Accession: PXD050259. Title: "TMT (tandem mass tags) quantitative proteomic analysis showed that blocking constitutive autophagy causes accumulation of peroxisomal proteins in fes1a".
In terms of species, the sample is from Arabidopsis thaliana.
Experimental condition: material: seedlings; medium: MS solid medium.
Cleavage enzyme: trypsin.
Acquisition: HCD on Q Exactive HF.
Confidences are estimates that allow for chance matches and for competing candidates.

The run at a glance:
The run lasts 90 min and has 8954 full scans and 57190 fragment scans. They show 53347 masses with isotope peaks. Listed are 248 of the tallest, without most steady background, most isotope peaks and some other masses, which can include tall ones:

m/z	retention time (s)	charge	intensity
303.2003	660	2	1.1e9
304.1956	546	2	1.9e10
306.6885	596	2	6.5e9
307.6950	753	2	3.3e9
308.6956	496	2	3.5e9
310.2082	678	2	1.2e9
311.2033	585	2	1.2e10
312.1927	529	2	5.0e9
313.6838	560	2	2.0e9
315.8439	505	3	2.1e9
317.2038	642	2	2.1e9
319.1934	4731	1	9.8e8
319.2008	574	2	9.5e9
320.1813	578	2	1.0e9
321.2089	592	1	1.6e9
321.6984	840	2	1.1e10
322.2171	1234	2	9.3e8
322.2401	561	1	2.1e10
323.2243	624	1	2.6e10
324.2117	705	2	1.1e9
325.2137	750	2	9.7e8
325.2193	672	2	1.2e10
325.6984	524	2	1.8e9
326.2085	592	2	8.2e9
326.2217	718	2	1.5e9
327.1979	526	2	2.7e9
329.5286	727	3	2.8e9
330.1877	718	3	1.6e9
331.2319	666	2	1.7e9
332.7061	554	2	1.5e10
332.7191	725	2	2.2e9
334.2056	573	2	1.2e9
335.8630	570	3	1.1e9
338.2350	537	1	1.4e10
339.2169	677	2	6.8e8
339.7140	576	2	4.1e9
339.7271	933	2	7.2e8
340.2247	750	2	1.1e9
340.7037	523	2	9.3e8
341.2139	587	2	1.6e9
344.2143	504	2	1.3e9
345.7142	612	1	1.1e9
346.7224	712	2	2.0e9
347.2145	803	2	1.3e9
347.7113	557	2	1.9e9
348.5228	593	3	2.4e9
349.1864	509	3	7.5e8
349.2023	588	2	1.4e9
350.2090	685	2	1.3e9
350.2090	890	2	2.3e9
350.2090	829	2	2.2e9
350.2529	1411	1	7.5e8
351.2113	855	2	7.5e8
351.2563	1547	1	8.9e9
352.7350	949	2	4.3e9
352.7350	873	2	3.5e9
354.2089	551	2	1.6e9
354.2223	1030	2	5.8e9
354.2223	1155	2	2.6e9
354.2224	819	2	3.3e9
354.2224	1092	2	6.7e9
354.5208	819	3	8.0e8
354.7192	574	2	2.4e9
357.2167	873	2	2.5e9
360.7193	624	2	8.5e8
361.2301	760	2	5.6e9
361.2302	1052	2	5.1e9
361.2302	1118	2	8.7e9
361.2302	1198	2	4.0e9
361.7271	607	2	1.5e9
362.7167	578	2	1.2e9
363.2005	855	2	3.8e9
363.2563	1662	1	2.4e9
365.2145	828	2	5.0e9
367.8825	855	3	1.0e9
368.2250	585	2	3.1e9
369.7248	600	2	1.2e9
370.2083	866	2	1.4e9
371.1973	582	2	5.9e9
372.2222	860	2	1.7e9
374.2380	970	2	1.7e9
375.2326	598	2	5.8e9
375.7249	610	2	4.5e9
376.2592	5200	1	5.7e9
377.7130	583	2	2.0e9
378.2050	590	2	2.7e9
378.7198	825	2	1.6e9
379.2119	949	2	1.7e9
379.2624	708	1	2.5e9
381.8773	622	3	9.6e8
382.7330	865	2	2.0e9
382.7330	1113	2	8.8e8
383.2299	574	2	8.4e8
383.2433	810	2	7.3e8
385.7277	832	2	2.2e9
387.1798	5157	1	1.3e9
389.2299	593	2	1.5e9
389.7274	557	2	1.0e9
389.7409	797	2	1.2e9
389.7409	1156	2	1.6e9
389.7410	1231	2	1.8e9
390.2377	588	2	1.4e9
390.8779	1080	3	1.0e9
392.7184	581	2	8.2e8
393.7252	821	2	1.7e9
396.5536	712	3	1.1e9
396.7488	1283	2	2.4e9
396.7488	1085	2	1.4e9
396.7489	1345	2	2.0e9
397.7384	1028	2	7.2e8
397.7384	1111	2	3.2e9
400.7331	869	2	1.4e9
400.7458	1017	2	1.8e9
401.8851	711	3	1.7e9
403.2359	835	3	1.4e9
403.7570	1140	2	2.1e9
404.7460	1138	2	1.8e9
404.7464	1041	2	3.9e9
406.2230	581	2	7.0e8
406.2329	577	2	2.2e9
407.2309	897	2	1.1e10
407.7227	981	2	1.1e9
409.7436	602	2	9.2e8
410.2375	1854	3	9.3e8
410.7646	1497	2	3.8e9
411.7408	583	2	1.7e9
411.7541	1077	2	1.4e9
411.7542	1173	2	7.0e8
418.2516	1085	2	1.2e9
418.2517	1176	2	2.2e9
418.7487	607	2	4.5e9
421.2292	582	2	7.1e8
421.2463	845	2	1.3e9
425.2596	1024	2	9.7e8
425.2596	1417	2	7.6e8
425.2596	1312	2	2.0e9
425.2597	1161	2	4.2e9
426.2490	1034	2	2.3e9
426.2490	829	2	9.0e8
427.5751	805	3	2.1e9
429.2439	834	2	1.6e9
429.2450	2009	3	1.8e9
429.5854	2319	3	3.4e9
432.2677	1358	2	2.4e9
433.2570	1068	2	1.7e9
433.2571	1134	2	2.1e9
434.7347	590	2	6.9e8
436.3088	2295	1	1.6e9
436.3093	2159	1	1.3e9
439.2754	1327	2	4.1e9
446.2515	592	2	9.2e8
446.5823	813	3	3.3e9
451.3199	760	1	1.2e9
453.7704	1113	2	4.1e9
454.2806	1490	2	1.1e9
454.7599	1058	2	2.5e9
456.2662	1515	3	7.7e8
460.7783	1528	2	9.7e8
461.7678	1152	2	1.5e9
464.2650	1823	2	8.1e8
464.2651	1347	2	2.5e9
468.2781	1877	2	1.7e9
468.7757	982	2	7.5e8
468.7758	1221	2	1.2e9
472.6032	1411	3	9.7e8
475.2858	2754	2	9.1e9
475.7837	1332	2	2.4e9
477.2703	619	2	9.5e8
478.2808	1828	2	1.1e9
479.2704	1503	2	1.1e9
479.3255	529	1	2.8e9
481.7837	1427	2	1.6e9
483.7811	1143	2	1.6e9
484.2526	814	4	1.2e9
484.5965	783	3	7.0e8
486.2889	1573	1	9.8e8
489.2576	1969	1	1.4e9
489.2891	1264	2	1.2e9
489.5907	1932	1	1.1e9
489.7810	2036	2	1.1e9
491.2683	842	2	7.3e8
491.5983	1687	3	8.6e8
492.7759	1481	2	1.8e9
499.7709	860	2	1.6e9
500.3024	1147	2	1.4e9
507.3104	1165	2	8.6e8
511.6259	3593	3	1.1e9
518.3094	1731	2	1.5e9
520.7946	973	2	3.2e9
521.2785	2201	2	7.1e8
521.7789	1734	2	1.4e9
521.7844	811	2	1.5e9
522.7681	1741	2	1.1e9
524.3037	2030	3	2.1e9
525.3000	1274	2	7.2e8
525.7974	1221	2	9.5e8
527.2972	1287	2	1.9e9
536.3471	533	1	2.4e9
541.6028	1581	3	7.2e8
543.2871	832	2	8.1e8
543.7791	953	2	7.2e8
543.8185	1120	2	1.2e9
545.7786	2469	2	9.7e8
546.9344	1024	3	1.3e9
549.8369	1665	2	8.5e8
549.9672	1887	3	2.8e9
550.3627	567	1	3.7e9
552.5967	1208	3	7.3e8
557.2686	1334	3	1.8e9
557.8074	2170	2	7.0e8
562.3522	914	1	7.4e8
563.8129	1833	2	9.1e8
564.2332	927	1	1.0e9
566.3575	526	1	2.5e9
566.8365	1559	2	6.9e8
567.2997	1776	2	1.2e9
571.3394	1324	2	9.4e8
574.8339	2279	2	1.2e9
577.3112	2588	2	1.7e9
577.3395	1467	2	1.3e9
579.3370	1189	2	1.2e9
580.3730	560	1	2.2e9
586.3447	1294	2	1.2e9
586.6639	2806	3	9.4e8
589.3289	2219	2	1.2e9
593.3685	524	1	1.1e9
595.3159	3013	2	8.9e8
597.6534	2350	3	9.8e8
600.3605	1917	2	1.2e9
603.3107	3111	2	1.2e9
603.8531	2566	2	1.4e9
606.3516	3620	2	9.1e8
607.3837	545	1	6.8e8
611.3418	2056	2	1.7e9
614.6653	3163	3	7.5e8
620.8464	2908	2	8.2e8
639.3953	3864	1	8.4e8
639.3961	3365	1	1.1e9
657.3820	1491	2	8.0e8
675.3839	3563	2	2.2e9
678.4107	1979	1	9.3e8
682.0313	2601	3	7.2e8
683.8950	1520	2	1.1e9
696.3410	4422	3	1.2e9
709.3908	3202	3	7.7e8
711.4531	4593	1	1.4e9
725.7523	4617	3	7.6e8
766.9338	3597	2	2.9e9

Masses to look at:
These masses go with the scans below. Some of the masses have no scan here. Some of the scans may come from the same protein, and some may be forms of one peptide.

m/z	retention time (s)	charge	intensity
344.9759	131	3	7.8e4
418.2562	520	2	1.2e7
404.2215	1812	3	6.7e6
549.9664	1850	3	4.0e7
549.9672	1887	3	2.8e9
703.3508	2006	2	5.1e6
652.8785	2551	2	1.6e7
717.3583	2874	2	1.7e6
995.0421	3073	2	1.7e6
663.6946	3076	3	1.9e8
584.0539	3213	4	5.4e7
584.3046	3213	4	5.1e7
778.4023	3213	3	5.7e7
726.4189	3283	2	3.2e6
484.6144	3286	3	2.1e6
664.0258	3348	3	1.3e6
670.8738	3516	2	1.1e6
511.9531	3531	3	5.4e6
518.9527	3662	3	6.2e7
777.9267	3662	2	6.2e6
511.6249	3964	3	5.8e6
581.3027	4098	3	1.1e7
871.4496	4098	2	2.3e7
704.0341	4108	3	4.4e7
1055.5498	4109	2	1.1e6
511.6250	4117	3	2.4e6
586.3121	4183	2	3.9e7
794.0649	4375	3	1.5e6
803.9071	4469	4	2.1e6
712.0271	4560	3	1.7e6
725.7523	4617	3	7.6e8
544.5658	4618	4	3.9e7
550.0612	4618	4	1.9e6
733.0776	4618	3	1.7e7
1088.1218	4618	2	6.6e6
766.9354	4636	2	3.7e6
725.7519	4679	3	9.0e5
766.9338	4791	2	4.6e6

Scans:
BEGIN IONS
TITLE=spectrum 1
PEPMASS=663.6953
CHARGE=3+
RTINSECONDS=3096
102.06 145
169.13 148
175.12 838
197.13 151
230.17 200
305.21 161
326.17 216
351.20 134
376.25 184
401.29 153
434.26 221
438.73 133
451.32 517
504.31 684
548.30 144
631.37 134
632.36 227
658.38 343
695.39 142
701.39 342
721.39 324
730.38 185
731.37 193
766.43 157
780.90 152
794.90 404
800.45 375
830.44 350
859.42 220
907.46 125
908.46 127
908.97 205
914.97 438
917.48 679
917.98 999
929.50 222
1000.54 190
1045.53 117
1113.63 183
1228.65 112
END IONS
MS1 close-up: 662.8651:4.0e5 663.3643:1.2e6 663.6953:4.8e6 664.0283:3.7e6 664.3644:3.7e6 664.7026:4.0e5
Matches:
1) [+304.2071]-NEGRDLAVEGNEIIR [confident]
Fragment matches:
immonium E 102.06
y1 175.12
whole tag 305.21
y6(2+) 351.20
y3 401.29
b5(2+) 438.73
b2 548.30
y6 701.39
y13(2+) 721.39
b11(2+) 730.38
b12(2+) 794.90
y7 830.44
b5-17 859.42
y8 929.50
y9 1000.54
y10 1113.63
y11 1228.65

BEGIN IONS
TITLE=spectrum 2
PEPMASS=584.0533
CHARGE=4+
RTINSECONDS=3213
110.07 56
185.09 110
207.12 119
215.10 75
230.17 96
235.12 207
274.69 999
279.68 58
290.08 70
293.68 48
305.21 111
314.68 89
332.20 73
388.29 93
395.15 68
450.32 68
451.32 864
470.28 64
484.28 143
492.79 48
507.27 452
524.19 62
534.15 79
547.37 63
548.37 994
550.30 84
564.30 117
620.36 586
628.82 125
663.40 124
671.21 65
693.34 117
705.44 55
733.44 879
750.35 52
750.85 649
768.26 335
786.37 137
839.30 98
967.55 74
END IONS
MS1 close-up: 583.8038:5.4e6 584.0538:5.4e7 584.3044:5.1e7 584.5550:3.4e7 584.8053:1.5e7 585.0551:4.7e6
Matches:
1) [+304.2071]-SDILPHC[+57.0215]EEDAVDPK[+304.2071] [confident]
Fragment matches:
immonium H 110.07
int. PH-28 207.12
int. VD 215.10
int. PH 235.12
y2(2+) 274.69
int. C[+57.0215]E 290.08
whole tag 305.21
y3(2+) 332.20
int. PHC[+57.0215] 395.15
y1 451.32
b6(2+) 484.28
b2 507.27
int. PHC[+57.0215]E 524.19
int. C[+57.0215]EED 534.15
y2 548.37
b7(2+) 564.30
b3 620.36
b8(2+) 628.82
y3 663.40
b9(2+) 693.34
a4 705.44
b4 733.44
b10(2+) 750.85
int. PHC[+57.0215]EED 768.26
b11(2+) 786.37
b6 967.55

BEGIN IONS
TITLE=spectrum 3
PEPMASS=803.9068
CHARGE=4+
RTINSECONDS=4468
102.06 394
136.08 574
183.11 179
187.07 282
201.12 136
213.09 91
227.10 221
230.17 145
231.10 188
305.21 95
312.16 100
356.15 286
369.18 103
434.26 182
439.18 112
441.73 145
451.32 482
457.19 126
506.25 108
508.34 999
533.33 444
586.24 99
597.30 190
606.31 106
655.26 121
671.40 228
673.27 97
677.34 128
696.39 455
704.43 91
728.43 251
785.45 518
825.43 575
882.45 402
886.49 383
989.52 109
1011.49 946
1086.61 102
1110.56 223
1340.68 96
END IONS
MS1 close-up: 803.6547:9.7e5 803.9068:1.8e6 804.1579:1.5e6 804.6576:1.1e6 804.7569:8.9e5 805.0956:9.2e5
Matches:
1) [+304.2071]-EVYEGEVTELSPEETESLTGGYGK[+304.2071] selected as M+1 [confident]
Fragment matches:
immonium E 102.06
immonium Y 136.08
int. VT-18 183.11
int. EG 187.07
int. VT 201.12
int. TE-18 213.09
int. PE 227.10
int. TE 231.10
whole tag 305.21
int. PEE 356.15
b1 434.26
y1 451.32
int. PEET 457.19
y2 508.34
b2 533.33
int. PEETE 586.24
y3 671.40
int. PEETES 673.27
b3 696.39
y4 728.43
y5 785.45
b4 825.43
b5 882.45
y6 886.49
b6 1011.49
y8 1086.61
b7 1110.56

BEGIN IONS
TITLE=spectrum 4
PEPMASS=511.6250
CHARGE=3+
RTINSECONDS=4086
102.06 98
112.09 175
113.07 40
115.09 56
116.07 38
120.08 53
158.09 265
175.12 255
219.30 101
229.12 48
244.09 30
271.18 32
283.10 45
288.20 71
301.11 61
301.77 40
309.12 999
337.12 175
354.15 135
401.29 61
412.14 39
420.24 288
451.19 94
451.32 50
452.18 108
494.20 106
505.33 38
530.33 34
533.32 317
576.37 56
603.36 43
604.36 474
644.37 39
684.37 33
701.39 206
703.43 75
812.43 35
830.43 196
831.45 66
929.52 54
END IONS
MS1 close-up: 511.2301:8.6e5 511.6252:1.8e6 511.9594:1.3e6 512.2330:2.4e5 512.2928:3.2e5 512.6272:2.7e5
Relative to scan 1, this peptide measures about 456.21 Da lighter. Shared peaks include scan 1's y1, y3, y6 and y7.
Matches:
1) [+304.2071]-DLAVEGNEIIR [confident]
Fragment matches:
immonium E 102.06
immonium R-17 112.09
y1-17 158.09
y1 175.12
int. VE 229.12
int. NE 244.09
y2-17 271.18
int. EGN-18 283.10
y2 288.20
int. EGN 301.11
y3 401.29
b1 420.24
a2 505.33
y4 530.33
b2 533.32
a3 576.37
b3 604.36
y5 644.37
y6-17 684.37
y6 701.39
b4 703.43
y7-18 812.43
y7 830.43

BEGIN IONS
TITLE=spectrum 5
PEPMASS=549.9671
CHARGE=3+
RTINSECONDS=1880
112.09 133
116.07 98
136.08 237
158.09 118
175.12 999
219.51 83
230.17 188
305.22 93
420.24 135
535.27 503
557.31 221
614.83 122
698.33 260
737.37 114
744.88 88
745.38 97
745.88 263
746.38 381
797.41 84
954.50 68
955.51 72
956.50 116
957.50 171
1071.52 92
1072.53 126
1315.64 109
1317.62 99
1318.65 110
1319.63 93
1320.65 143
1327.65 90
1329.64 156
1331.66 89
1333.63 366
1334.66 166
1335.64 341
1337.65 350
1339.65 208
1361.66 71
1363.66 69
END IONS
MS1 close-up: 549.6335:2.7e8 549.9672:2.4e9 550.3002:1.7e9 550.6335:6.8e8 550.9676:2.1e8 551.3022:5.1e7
Matches:
1) [+304.2071]-DDYVEK[+304.2071]DR [confident]
Fragment matches:
immonium R-17 112.09
immonium Y 136.08
y1-17 158.09
y1 175.12
whole tag 305.22
b1 420.24
b2 535.27
y6(2+) 557.31
y7(2+) 614.83
b3 698.33
b4 797.41

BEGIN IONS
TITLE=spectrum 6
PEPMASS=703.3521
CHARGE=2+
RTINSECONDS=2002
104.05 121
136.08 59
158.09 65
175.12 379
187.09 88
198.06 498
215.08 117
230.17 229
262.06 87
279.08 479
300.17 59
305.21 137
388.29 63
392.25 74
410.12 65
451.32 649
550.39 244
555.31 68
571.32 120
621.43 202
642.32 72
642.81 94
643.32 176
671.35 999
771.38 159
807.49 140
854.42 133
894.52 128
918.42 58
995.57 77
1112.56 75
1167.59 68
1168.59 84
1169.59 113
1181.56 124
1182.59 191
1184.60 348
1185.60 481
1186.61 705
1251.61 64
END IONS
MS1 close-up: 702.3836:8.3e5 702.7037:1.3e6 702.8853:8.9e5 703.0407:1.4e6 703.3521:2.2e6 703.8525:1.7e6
Matches:
1) [+304.2071]-SYSEM[+15.9949]IAER [fairly confident]
Fragment matches:
immonium M 104.05
immonium Y 136.08
y1-17 158.09
y1 175.12
whole tag 305.21
b1 392.25
b2 555.31
y5-64 571.32
p-64(2+) 671.35
b4 771.38
b5-64 854.42
b5 918.42
b8-64 1167.59
b8-64 iso1 1168.59
b8-64 iso2 1169.59

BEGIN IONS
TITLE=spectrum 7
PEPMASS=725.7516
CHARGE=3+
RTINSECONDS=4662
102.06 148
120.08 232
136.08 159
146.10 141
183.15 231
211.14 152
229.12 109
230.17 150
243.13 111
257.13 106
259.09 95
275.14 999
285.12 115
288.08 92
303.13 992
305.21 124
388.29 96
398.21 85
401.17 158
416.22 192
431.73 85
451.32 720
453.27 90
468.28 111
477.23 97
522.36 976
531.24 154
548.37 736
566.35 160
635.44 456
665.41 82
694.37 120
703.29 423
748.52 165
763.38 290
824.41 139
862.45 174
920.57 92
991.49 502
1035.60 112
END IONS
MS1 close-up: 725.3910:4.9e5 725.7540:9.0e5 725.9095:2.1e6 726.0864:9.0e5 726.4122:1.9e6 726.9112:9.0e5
Matches:
1) [+304.2071]-EAEEVEPILEALPK[+304.2071] [fairly confident]
Fragment matches:
immonium E 102.06
whole tag 305.21
y1 451.32
int. EPIL 453.27
y2 548.37
b4 763.38
b5 862.45
b6 991.49

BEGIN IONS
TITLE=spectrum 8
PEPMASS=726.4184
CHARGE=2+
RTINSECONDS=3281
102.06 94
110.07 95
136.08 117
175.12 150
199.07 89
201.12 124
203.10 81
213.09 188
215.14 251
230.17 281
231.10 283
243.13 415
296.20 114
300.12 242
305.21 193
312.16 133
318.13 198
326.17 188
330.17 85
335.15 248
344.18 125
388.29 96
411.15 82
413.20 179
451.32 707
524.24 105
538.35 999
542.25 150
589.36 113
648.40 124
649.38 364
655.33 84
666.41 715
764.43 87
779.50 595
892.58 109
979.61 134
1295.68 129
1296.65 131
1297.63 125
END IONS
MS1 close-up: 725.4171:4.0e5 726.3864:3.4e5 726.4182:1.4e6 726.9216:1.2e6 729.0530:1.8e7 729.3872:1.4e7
Matches:
1) LETESLLQSK[+304.2071] [confident]
Fragment matches:
immonium E 102.06
int. SL 201.12
int. ET-28 203.10
int. ET-18 213.09
a2 215.14
int. ET 231.10
b2 243.13
int. TES-18 300.12
whole tag 305.21
int. ESL-18 312.16
int. TES 318.13
b3-18 326.17
int. ESL 330.17
b3 344.18
y1 451.32
y2 538.35
b5-18 542.25
y3-18 648.40
y3-17 649.38
b6-18 655.33
y3 666.41
y4 779.50
y5 892.58
y6 979.61

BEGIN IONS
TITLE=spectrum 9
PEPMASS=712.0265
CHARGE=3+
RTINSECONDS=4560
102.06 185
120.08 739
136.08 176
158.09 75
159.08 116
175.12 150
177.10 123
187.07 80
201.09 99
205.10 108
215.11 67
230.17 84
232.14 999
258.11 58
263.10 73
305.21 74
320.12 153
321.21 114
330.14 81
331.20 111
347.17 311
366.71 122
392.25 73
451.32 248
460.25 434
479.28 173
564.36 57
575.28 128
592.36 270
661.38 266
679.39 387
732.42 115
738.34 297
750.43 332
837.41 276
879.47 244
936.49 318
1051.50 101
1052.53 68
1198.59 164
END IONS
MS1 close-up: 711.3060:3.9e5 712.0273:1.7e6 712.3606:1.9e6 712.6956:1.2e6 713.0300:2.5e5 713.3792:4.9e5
Matches:
1) [+304.2071]-SSLSAEGFDVVYDIN[+0.9840]GR [confident]
Fragment matches:
immonium E 102.06
immonium F 120.08
immonium Y 136.08
y1-17 158.09
int. SA 159.08
y1 175.12
int. GF-28 177.10
int. EG 187.07
int. AE 201.09
int. GF 205.10
y2-17 215.11
y2 232.14
int. AEG 258.11
int. FD 263.10
whole tag 305.21
int. GFD 320.12
y3-17 330.14
y3 347.17
b1 392.25
y4 460.25
b2 479.28
a3 564.36
y5 575.28
b3 592.36
b4-18 661.38
b4 679.39
b5-18 732.42
y6 738.34
b5 750.43
y7 837.41
b6 879.47
b7 936.49
y9 1051.50
b9 1198.59

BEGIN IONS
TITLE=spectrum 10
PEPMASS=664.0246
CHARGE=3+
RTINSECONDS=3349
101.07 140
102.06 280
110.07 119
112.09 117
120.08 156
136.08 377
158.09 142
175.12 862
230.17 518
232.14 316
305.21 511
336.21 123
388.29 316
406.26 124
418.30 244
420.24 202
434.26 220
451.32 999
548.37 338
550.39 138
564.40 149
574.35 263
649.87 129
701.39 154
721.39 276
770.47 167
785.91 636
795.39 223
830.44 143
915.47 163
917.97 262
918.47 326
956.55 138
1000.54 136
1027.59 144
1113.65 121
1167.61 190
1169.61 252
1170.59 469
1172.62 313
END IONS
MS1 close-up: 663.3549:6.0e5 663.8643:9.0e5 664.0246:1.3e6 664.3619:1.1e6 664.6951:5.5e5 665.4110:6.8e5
Against scan 1, this peptide measures about 0.99 Da heavier. The peaks in common include scan 1's y1, y6, y7, y9 and y13(2+). Moved by the same mass, divided by the ion's charge: scan 1's b12(2+) to 795.39.
Matches:
1) [+304.2071]-N[+0.9840]EGRDLAVEGNEIIR [confident]
Fragment matches:
immonium E 102.06
immonium R-17 112.09
y1-17 158.09
y1 175.12
whole tag 305.21
b1 420.24
y6 701.39
y13(2+) 721.39
y14(2+) 785.91
b12(2+) 795.39
y7 830.44
y9 1000.54

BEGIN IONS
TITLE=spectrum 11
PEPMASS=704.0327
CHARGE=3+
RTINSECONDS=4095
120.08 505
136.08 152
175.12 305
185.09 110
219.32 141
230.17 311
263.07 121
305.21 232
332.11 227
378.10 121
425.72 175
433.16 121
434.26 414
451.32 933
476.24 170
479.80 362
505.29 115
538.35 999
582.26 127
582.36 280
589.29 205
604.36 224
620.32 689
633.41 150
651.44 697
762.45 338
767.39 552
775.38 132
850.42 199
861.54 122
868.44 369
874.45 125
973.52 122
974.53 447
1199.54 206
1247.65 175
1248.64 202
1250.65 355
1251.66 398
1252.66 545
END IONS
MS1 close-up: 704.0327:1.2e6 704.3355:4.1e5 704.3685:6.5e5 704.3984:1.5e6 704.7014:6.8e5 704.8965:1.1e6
Matches:
1) [+304.2071]-EADFTTDDM[+15.9949]ILSK[+304.2071] [confident]
Fragment matches:
immonium F 120.08
int. DM[+15.9949] 263.07
whole tag 305.21
int. TDD 332.11
int. DDM[+15.9949] 378.10
int. TTDD 433.16
b1 434.26
y1 451.32
b2 505.29
y2 538.35
b3 620.32
y3 651.44
b4 767.39
b5-18 850.42
b5 868.44
b8 1199.54

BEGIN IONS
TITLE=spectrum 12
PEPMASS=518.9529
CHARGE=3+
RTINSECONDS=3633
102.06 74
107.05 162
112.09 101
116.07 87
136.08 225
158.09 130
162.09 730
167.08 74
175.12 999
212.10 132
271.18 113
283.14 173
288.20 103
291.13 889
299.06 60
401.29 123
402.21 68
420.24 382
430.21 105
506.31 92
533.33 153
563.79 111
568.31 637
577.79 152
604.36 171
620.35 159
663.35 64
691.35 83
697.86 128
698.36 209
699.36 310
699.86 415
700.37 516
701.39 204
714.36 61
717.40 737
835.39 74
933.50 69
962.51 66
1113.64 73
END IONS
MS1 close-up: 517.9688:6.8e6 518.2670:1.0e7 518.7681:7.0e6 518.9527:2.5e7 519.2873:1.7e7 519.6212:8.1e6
Compared with scan 4, the neutral mass is about 21.98 Da heavier. Recurring here: that scan's b1, b2, b3, y1, y2 and y3.
Matches:
1) [+304.2071]-DLAVEGNEIIR + a sodium ion in place of a proton (+21.982 Da) (site open) [fairly confident]
Fragment matches:
immonium E 102.06
immonium R-17 112.09
y1-17 158.09
y1 175.12
y2-17 271.18
y2 288.20
y3 401.29
b1 420.24
b2 533.33
y10(2+) 568.31
b3 604.36
y7-17 835.39

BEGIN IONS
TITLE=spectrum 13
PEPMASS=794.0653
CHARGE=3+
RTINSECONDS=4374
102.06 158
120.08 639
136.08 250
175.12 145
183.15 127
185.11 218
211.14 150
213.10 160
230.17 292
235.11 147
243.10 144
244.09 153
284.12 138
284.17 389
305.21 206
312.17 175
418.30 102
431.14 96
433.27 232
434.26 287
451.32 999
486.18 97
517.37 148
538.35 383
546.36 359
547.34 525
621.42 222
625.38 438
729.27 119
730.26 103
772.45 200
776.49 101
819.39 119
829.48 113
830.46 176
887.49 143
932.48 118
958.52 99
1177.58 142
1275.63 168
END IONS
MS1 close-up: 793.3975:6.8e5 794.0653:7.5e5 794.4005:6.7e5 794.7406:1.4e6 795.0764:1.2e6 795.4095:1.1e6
Matches:
1) [+304.2071]-Q[+0.9840]LPGESDQDFADFSSK[+304.2071] [tentative]
2) [+304.2071]-QLPGESDQ[+0.9840]DFADFSSK[+304.2071] [doubtful]
3) [+304.2071]-QLPGESDQDFADFSSK[+304.2071] selected as M+1 [doubtful]
Fragment matches (top candidate):
immonium E 102.06
immonium F 120.08
int. LP-28 183.15
int. LP 211.14
int. FS 235.11
int. DQ 244.09
int. PGE 284.12
whole tag 305.21
b1 434.26
y1 451.32
int. PGESD 486.18
y2 538.35
b2 547.34
y3 625.38
y4 772.45
b5 830.46

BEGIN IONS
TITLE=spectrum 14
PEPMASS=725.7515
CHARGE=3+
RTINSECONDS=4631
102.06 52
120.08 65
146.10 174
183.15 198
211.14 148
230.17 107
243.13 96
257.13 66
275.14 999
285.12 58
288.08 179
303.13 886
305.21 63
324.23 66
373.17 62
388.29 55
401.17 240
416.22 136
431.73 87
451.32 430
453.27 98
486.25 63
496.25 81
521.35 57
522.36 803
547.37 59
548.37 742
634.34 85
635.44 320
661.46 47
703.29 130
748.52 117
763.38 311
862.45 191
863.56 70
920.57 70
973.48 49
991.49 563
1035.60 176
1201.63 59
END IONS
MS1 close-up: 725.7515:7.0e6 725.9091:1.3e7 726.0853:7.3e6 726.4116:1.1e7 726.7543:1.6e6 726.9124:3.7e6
The same precursor as scan 7. Shared peaks include that scan's b4, b5, b6, y1 and y2.
Matches:
1) [+304.2071]-EAEEVEPILEALPK[+304.2071] [confident]
Fragment matches:
immonium E 102.06
whole tag 305.21
int. PIL 324.23
y1 451.32
int. EPIL 453.27
y2 548.37
b3 634.34
y3 661.46
b4 763.38
b5 862.45
b6-18 973.48
b6 991.49
b8 1201.63

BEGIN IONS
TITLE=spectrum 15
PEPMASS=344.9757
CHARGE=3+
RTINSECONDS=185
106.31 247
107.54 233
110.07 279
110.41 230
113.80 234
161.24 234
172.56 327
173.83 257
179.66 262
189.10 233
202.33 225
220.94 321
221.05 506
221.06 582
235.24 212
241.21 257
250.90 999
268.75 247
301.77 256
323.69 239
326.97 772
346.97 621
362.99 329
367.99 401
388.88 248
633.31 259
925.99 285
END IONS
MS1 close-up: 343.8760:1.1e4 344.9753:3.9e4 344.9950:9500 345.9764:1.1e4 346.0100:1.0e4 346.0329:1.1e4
Matches: not identified

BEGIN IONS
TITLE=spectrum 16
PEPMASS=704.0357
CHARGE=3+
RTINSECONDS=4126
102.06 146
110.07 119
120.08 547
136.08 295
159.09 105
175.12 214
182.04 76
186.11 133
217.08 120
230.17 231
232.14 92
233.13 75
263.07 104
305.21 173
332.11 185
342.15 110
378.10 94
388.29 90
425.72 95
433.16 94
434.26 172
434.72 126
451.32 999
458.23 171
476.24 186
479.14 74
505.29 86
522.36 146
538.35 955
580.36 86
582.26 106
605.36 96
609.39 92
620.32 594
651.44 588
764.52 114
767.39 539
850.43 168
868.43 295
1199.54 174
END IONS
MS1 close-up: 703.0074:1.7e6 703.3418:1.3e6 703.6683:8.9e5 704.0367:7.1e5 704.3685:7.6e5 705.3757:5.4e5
The same precursor as scan 11. The peaks in common include scan 11's b2, b3, b4, b5, b8, y1, y2 and y3.
Matches:
1) [+304.2071]-EADFTTDDM[+15.9949]ILSK[+304.2071] [confident]
Fragment matches:
immonium E 102.06
immonium F 120.08
int. TD 217.08
int. DM[+15.9949] 263.07
whole tag 305.21
int. TDD 332.11
int. DDM[+15.9949] 378.10
int. TTDD 433.16
b1 434.26
y1 451.32
int. TDDM[+15.9949] 479.14
b2 505.29
y2 538.35
b3 620.32
y3 651.44
y4 764.52
b4 767.39
b5-18 850.43
b5 868.43
b8 1199.54

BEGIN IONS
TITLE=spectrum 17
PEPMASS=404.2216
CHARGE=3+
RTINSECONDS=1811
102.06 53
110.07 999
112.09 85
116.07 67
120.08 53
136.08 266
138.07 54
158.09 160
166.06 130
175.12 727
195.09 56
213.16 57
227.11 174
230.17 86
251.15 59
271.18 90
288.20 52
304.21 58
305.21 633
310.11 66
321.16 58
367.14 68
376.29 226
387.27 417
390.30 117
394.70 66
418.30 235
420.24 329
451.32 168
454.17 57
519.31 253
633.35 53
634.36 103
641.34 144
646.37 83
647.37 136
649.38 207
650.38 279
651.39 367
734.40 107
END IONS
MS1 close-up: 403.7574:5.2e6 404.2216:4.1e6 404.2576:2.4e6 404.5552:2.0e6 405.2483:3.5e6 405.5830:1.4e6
Matches:
1) [+304.2071]-LSGGDHIHA [tentative]
Fragment matches:
immonium H 110.07
y2 227.11
whole tag 305.21
int. GDH 310.11
int. GGDH 367.14
a1 390.30
b1 418.30
b5 734.40

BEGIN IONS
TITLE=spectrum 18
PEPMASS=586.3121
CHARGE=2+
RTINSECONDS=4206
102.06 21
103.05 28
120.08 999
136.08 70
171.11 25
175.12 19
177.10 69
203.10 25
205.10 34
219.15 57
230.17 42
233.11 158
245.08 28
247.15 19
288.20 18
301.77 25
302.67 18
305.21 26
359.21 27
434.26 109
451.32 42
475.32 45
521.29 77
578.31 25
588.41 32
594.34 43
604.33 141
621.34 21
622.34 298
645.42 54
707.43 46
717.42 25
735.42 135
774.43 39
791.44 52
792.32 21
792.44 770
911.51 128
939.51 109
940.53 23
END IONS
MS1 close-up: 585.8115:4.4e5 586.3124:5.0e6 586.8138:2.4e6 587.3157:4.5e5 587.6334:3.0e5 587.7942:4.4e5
Matches:
1) [+304.2071]-ESTLGFVD [confident]
Fragment matches:
immonium E 102.06
immonium F 120.08
int. LG 171.11
int. GF-28 177.10
int. GF 205.10
int. FV-28 219.15
y2 233.11
int. FV 247.15
whole tag 305.21
b1 434.26
b2 521.29
a3 594.34
b3-18 604.33
b3 622.34
a4 707.43
b4-18 717.42
b4 735.42
b5-18 774.43
b5 792.44
a6 911.51
b6 939.51

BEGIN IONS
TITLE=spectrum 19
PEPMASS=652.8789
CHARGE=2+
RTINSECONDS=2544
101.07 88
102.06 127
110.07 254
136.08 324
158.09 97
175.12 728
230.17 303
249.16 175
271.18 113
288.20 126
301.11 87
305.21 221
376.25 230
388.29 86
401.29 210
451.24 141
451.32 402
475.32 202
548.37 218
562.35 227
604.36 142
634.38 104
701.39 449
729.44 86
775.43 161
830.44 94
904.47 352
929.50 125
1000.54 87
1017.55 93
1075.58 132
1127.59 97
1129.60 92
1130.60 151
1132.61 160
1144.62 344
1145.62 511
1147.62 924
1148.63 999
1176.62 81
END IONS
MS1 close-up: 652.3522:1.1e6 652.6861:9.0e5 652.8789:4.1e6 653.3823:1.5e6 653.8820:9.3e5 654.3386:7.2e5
Relative to scan 4, the neutral mass is about 228.11 Da lighter. Shared peaks include that scan's y1, y2, y3, y6 and y7. Shifted by that mass: scan 4's b3 to 376.25 (b1 here), b4 to 475.32 (b2 here).
Matches:
1) [+304.2071]-AVEGNEIIR [confident]
Fragment matches:
immonium E 102.06
y1-17 158.09
y1 175.12
y2-17 271.18
y2 288.20
int. EGN 301.11
whole tag 305.21
b1 376.25
y3 401.29
b2 475.32
b3 604.36
y6 701.39
b5 775.43
y7 830.44
b6 904.47
y8 929.50
b7 1017.55

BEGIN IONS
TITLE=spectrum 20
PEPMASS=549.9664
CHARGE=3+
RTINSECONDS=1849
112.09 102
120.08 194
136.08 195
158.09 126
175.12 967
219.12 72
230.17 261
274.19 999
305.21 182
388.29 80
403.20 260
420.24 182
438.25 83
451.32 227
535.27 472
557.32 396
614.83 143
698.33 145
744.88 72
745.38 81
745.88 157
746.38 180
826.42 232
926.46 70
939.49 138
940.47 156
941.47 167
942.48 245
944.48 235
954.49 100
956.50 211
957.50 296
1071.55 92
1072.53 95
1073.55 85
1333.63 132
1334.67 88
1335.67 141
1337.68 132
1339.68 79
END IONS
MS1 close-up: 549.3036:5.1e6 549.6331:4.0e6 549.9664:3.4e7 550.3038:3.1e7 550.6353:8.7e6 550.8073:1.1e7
Same precursor as scan 5. Shared peaks include scan 5's b1, b2, b3, y1, y6(2+) and y7(2+).
Matches:
1) [+304.2071]-DDYVEK[+304.2071]DR [confident]
Fragment matches:
immonium R-17 112.09
immonium Y 136.08
y1-17 158.09
y1 175.12
whole tag 305.21
b1 420.24
b2 535.27
y6(2+) 557.32
y7(2+) 614.83
b3 698.33

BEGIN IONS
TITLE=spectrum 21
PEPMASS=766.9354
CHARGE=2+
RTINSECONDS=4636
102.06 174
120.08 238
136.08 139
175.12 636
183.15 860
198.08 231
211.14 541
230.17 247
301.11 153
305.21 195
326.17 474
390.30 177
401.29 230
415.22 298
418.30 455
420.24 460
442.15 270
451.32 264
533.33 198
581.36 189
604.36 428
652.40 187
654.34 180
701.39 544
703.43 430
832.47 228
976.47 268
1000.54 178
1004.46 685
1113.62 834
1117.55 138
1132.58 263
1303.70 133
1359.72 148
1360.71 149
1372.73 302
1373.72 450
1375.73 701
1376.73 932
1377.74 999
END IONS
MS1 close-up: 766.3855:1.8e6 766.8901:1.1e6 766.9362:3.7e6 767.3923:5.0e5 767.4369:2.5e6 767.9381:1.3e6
The same neutral mass as scan 4, in a different charge state, but 9 min later. Recurring here: scan 4's b1, b2, b3, b4, y1, y3 and y6.
Matches:
1) [+304.2071]-DLAVEGNEIIR [confident]
Fragment matches:
immonium E 102.06
y1 175.12
int. EGN 301.11
whole tag 305.21
y3 401.29
b1 420.24
b2 533.33
b3 604.36
y6 701.39
b4 703.43
b5 832.47
y9 1000.54
y10 1113.62
b8 1132.58

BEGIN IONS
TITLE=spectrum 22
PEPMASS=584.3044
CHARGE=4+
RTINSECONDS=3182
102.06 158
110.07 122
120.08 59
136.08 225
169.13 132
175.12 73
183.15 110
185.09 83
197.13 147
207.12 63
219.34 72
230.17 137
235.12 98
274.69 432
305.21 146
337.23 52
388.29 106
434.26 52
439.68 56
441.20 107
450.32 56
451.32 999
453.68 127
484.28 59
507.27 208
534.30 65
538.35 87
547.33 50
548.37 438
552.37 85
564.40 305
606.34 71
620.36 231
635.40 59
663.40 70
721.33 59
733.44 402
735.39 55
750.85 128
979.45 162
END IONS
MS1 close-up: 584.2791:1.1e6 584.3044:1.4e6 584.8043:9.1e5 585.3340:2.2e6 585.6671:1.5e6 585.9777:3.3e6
Matches:
1) [+304.2071]-SDILPHC[+57.0215]EEDAVDPK[+304.2071] selected as M+1 [confident]
Fragment matches:
immonium E 102.06
immonium H 110.07
int. PH-28 207.12
int. PH 235.12
y2(2+) 274.69
whole tag 305.21
y1 451.32
b6(2+) 484.28
b2 507.27
y2 548.37
b3 620.36
y3 663.40
b4 733.44
b10(2+) 750.85

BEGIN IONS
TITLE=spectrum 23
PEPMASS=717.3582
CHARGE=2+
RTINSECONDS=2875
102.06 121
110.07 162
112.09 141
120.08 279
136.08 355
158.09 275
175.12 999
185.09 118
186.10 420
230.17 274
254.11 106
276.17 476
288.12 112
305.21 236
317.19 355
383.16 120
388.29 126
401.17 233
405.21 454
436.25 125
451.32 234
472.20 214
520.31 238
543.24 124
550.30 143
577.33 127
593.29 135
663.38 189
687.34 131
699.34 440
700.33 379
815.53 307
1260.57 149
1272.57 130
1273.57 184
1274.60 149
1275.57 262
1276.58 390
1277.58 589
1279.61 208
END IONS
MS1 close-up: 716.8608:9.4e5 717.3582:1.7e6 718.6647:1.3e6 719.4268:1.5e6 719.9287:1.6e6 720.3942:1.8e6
Matches:
1) [+304.2071]-MNLYSDETR selected as M+1 [confident]
Fragment matches:
immonium E 102.06
immonium R-17 112.09
immonium Y 136.08
y1-17 158.09
y1 175.12
y2 276.17
whole tag 305.21
y3 405.21
b1 436.25
b2 550.30
b3 663.38

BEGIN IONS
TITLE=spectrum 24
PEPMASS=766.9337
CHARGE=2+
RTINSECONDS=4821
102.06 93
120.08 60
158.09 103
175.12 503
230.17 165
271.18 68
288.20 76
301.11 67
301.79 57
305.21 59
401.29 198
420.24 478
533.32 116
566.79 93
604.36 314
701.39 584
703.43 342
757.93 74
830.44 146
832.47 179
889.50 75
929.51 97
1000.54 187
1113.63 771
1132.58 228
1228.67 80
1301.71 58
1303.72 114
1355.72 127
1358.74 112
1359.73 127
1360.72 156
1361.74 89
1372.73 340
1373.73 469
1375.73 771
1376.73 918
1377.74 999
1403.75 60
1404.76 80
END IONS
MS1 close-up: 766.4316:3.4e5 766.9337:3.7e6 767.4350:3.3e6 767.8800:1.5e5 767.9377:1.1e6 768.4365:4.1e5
The same neutral mass as scan 4, at another charge, but 12 min later. The peaks in common include scan 4's b2, b3, b4, y1, y2, y3, y6 and y7.
Matches:
1) [+304.2071]-DLAVEGNEIIR [confident]
Fragment matches:
immonium E 102.06
y1-17 158.09
y1 175.12
y2-17 271.18
y2 288.20
int. EGN 301.11
whole tag 305.21
y3 401.29
b1 420.24
b2 533.32
b3 604.36
y6 701.39
b4 703.43
p-18(2+) 757.93
y7 830.44
b5 832.47
b6 889.50
y8 929.51
y9 1000.54
y10 1113.63
b8 1132.58
b10 1358.74
b10 iso1 1359.73

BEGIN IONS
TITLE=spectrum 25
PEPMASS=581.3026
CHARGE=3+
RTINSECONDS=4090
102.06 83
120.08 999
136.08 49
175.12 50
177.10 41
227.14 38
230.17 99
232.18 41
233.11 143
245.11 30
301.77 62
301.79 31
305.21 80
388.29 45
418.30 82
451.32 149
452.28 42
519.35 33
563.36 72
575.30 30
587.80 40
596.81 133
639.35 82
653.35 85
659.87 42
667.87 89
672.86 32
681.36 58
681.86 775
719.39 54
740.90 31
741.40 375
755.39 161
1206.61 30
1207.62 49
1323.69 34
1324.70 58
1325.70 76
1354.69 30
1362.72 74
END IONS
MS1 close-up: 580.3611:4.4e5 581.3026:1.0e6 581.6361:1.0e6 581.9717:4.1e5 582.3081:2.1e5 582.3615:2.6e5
Matches:
1) [+304.2071]-LEGDRESTLGFVD [confident]
Fragment matches:
immonium E 102.06
immonium F 120.08
y2 233.11
whole tag 305.21
b1 418.30
a2 519.35
p-18(3+) 575.30
b8-18(2+) 587.80
b8(2+) 596.81
b9(2+) 653.35
b10-18(2+) 672.86
b10(2+) 681.86
b4 719.39
b11(2+) 755.39
b10 1362.72

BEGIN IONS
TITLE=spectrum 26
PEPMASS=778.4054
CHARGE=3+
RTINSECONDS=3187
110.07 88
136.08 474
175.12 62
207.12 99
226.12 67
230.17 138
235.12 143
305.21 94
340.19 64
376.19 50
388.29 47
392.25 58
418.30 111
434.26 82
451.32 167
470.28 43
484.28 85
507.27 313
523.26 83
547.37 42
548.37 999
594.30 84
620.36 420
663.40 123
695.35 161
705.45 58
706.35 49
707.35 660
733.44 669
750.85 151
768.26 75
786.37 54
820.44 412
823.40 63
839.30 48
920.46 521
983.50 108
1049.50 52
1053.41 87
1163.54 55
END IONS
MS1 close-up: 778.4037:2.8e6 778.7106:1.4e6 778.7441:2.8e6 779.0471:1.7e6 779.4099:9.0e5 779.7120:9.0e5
Same neutral mass as scan 2, in a different charge state and at about the same time. Recurring here: that scan's b3, b4, b6(2+), b10(2+), b11(2+), y1, y2 and y3.
Matches:
1) [+304.2071]-SDILPHC[+57.0215]EEDAVDPK[+304.2071] [confident]
Fragment matches:
immonium H 110.07
int. PH-28 207.12
int. PH 235.12
whole tag 305.21
b1 392.25
y1 451.32
b6(2+) 484.28
b2 507.27
y2 548.37
b3 620.36
y3 663.40
a4 705.45
b4 733.44
b10(2+) 750.85
int. PHC[+57.0215]EED 768.26
b11(2+) 786.37
Likely also present: [+304.2071]-ETGDIYSTNEPQTAFNSR (3+), giving y1 175.12, y3 376.19, y4 523.26, y5 594.30, y6 695.35, b4 707.35, b5 820.44, y7 823.40, y8 920.46, b6 983.50, y9 1049.50, y10 1163.54

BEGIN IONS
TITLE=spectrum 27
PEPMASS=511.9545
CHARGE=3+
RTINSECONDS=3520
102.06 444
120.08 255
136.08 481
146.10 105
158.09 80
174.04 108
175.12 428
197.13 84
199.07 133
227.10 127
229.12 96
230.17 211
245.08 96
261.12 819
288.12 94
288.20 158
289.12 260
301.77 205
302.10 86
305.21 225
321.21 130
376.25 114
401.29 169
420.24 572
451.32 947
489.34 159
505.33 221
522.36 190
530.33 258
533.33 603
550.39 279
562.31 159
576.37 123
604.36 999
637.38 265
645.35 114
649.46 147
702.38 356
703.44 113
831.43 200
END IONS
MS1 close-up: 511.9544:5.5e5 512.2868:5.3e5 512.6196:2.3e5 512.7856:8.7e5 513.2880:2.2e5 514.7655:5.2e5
Against scan 21, this peptide measures about 0.99 Da heavier. Shared peaks include that scan's b1, b2, b3, b4, y1 and y3. Moved by the same mass: that scan's y6 to 702.38.
Matches:
1) [+304.2071]-DLAVEGN[+0.9840]EIIR [confident]
Fragment matches:
immonium E 102.06
y1-17 158.09
y1 175.12
int. VE 229.12
int. N[+0.9840]E 245.08
y2 288.20
int. EGN[+0.9840] 302.10
whole tag 305.21
y3 401.29
b1 420.24
a2 505.33
y4 530.33
b2 533.33
a3 576.37
b3 604.36
y5 645.35
y6 702.38
b4 703.44

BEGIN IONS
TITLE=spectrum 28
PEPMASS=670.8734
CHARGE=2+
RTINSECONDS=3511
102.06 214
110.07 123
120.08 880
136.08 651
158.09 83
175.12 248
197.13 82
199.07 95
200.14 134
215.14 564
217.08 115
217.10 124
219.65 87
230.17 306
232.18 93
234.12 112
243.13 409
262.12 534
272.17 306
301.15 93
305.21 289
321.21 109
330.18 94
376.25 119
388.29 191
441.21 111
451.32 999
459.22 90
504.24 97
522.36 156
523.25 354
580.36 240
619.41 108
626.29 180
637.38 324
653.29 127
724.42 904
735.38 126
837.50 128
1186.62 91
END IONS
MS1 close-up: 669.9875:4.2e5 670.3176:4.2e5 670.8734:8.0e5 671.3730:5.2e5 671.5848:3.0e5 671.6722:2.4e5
Matches:
1) EIFNISGEK[+304.2071] [confident]
Fragment matches:
a1 102.06
immonium F 120.08
a2 215.14
int. FN-28 234.12
b2 243.13
int. FN 262.12
whole tag 305.21
y1 451.32
b4 504.24
y2 580.36
y3 637.38
y4 724.42
y5 837.50

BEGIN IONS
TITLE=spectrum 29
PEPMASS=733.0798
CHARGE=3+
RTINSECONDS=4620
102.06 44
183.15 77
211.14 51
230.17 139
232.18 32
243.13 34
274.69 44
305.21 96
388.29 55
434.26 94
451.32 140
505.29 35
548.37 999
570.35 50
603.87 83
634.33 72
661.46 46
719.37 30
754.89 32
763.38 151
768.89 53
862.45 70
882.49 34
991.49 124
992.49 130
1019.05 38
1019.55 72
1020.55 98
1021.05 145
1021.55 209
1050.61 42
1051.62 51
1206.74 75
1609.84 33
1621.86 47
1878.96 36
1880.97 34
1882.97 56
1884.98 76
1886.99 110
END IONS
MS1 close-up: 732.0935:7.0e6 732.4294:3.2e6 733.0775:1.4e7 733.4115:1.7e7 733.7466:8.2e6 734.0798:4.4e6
Against scan 7, the neutral mass is about 21.98 Da heavier. Shared peaks include that scan's b4, b5, b6, y1 and y2.
Matches:
1) [+304.2071]-EAEEVEPILEALPK[+304.2071] plus a sodium ion in place of a proton (+21.982 Da), site not determined [fairly confident]
Fragment matches:
immonium E 102.06
int. PI-28 183.15
int. PI 211.14
y2(2+) 274.69
whole tag 305.21
b1 434.26
y1 451.32
b2 505.29
y2 548.37
y8(2+) 603.87
b3 634.33
y3 661.46
b4 763.38
b5 862.45
y13(2+) 882.49
b6 991.49
b6 iso1 992.49
y8 1206.74

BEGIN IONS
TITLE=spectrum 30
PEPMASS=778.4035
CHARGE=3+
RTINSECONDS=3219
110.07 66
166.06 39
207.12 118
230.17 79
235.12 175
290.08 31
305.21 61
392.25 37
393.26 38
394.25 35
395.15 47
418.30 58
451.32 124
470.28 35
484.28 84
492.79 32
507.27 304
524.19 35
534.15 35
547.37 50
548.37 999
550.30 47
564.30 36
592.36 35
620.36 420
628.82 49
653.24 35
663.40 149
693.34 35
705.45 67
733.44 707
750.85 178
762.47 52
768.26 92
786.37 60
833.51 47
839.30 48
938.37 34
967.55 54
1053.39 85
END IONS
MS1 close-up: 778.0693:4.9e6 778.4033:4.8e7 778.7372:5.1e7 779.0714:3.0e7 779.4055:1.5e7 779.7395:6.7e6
The same neutral mass as scan 2, in a different charge state and at about the same time. Shared peaks include scan 2's b7(2+), b8(2+), b9(2+), b10(2+), b11(2+), y1, y2 and y3.
Matches:
1) [+304.2071]-SDILPHC[+57.0215]EEDAVDPK[+304.2071] [confident]
Fragment matches:
immonium H 110.07
int. PH-28 207.12
int. PH 235.12
int. C[+57.0215]E 290.08
whole tag 305.21
b1 392.25
int. PHC[+57.0215] 395.15
y1 451.32
b6(2+) 484.28
b2 507.27
int. PHC[+57.0215]E 524.19
int. C[+57.0215]EED 534.15
y2 548.37
b7(2+) 564.30
a3 592.36
b3 620.36
b8(2+) 628.82
int. PHC[+57.0215]EE 653.24
y3 663.40
b9(2+) 693.34
a4 705.45
b4 733.44
b10(2+) 750.85
y4 762.47
int. PHC[+57.0215]EED 768.26
b11(2+) 786.37
y5 833.51
b6 967.55

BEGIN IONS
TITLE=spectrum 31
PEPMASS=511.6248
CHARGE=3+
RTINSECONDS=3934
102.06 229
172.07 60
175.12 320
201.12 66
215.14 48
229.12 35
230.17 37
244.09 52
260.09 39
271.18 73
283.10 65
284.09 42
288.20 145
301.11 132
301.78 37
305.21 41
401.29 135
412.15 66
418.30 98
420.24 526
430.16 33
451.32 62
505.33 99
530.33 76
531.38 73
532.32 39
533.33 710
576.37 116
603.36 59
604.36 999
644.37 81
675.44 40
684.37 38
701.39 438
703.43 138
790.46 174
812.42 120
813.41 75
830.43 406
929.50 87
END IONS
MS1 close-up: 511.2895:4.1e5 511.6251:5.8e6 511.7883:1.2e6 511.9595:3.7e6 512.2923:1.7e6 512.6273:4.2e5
The same neutral mass as scan 24, in a different charge state, but 15 min earlier. The peaks in common include scan 24's b3, b4, y1, y2, y3, y6, y7 and y8.
Matches:
1) [+304.2071]-DLAVEGNEIIR [confident]
Fragment matches:
immonium E 102.06
int. GN 172.07
y1 175.12
int. VE-28 201.12
int. VE 229.12
int. NE 244.09
y2-17 271.18
int. EGN-18 283.10
y2 288.20
int. EGN 301.11
whole tag 305.21
y3 401.29
b1 420.24
int. EGNE 430.16
a2 505.33
y4 530.33
b2 533.33
a3 576.37
b3 604.36
y5 644.37
a4 675.44
y6-17 684.37
y6 701.39
b4 703.43
y7-18 812.42
y7-17 813.41
y7 830.43
y8 929.50

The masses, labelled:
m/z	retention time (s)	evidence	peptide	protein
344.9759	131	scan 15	not assigned	-
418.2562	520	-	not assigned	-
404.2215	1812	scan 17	[+304.2071]-LSGGDHIHA (only a guess)	rbcL, if the peptide is right
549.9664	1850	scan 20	[+304.2071]-DDYVEK[+304.2071]DR	rbcL
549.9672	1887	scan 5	[+304.2071]-DDYVEK[+304.2071]DR	rbcL
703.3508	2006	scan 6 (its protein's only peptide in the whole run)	[+304.2071]-SYSEM[+15.9949]IAER	DUF6737 domain-containing protein (A0A5S9XPA5) (rests on one peptide)
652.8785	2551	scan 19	[+304.2071]-AVEGNEIIR	rbcL
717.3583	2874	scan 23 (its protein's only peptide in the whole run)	[+304.2071]-MNLYSDETR selected as M+1	At1g09620 (rests on one peptide)
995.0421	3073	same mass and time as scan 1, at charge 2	[+304.2071]-NEGRDLAVEGNEIIR	rbcL
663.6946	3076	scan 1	[+304.2071]-NEGRDLAVEGNEIIR	rbcL
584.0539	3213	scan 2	[+304.2071]-SDILPHC[+57.0215]EEDAVDPK[+304.2071]	CSP41B
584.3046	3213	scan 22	[+304.2071]-SDILPHC[+57.0215]EEDAVDPK[+304.2071] selected as M+1	CSP41B
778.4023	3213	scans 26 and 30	[+304.2071]-SDILPHC[+57.0215]EEDAVDPK[+304.2071]	CSP41B
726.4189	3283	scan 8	LETESLLQSK[+304.2071]	CSP41B
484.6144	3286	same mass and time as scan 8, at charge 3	LETESLLQSK[+304.2071]	CSP41B
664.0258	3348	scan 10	[+304.2071]-N[+0.9840]EGRDLAVEGNEIIR	rbcL
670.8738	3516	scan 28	EIFNISGEK[+304.2071]	CSP41B
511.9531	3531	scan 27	[+304.2071]-DLAVEGN[+0.9840]EIIR	rbcL
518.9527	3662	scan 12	[+304.2071]-DLAVEGNEIIR and a sodium ion in place of a proton (+21.982 Da), position not fixed by the fragments	rbcL
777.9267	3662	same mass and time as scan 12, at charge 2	[+304.2071]-DLAVEGNEIIR with a sodium ion in place of a proton (+21.982 Da); the site is not settled	rbcL
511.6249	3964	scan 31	[+304.2071]-DLAVEGNEIIR	rbcL
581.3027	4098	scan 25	[+304.2071]-LEGDRESTLGFVD	rbcL
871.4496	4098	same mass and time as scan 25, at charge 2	[+304.2071]-LEGDRESTLGFVD	rbcL
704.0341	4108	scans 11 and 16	[+304.2071]-EADFTTDDM[+15.9949]ILSK[+304.2071]	CSP41B
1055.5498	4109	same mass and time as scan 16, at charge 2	[+304.2071]-EADFTTDDM[+15.9949]ILSK[+304.2071]	CSP41B
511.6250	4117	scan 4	[+304.2071]-DLAVEGNEIIR	rbcL
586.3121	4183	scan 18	[+304.2071]-ESTLGFVD	rbcL
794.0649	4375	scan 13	[+304.2071]-Q[+0.9840]LPGESDQDFADFSSK[+304.2071] (modification uncertain)	CSP41B
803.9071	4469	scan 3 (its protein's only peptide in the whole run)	[+304.2071]-EVYEGEVTELSPEETESLTGGYGK[+304.2071] selected as M+1	RIN1 (rests on one peptide)
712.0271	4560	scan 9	[+304.2071]-SSLSAEGFDVVYDIN[+0.9840]GR	CSP41B
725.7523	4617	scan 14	[+304.2071]-EAEEVEPILEALPK[+304.2071]	CSP41B
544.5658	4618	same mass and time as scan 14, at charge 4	[+304.2071]-EAEEVEPILEALPK[+304.2071]	CSP41B
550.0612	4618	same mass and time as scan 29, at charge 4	[+304.2071]-EAEEVEPILEALPK[+304.2071], carrying a sodium ion in place of a proton (+21.982 Da) at an undetermined site	CSP41B
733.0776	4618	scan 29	[+304.2071]-EAEEVEPILEALPK[+304.2071] + a sodium ion in place of a proton (+21.982 Da) (site open)	CSP41B
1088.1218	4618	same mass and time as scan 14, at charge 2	[+304.2071]-EAEEVEPILEALPK[+304.2071]	CSP41B
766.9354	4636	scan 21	[+304.2071]-DLAVEGNEIIR	rbcL
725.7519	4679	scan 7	[+304.2071]-EAEEVEPILEALPK[+304.2071]	CSP41B
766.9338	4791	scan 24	[+304.2071]-DLAVEGNEIIR	rbcL

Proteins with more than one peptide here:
- Scans 1, 4, 5, 10, 12, 18, 19, 20, 21, 24, 25, 27 and 31: 6 peptides of Ribulose bisphosphate carboxylase large chain (rbcL, O03042). These scans cover residues 335-347, 351-358 and 432-446 of its 479 residues. Scan 17 may belong here too.
- Scans 2, 7, 8, 9, 11, 13, 14, 16, 22, 26, 28, 29 and 30: 7 peptides of Chloroplast stem-loop binding protein of 41 kDa b, chloroplastic (CSP41B, Q9SA52). These scans cover residues 93-108, 124-154, 170-184, 191-200, 269-277 and 361-373 of its 378 residues.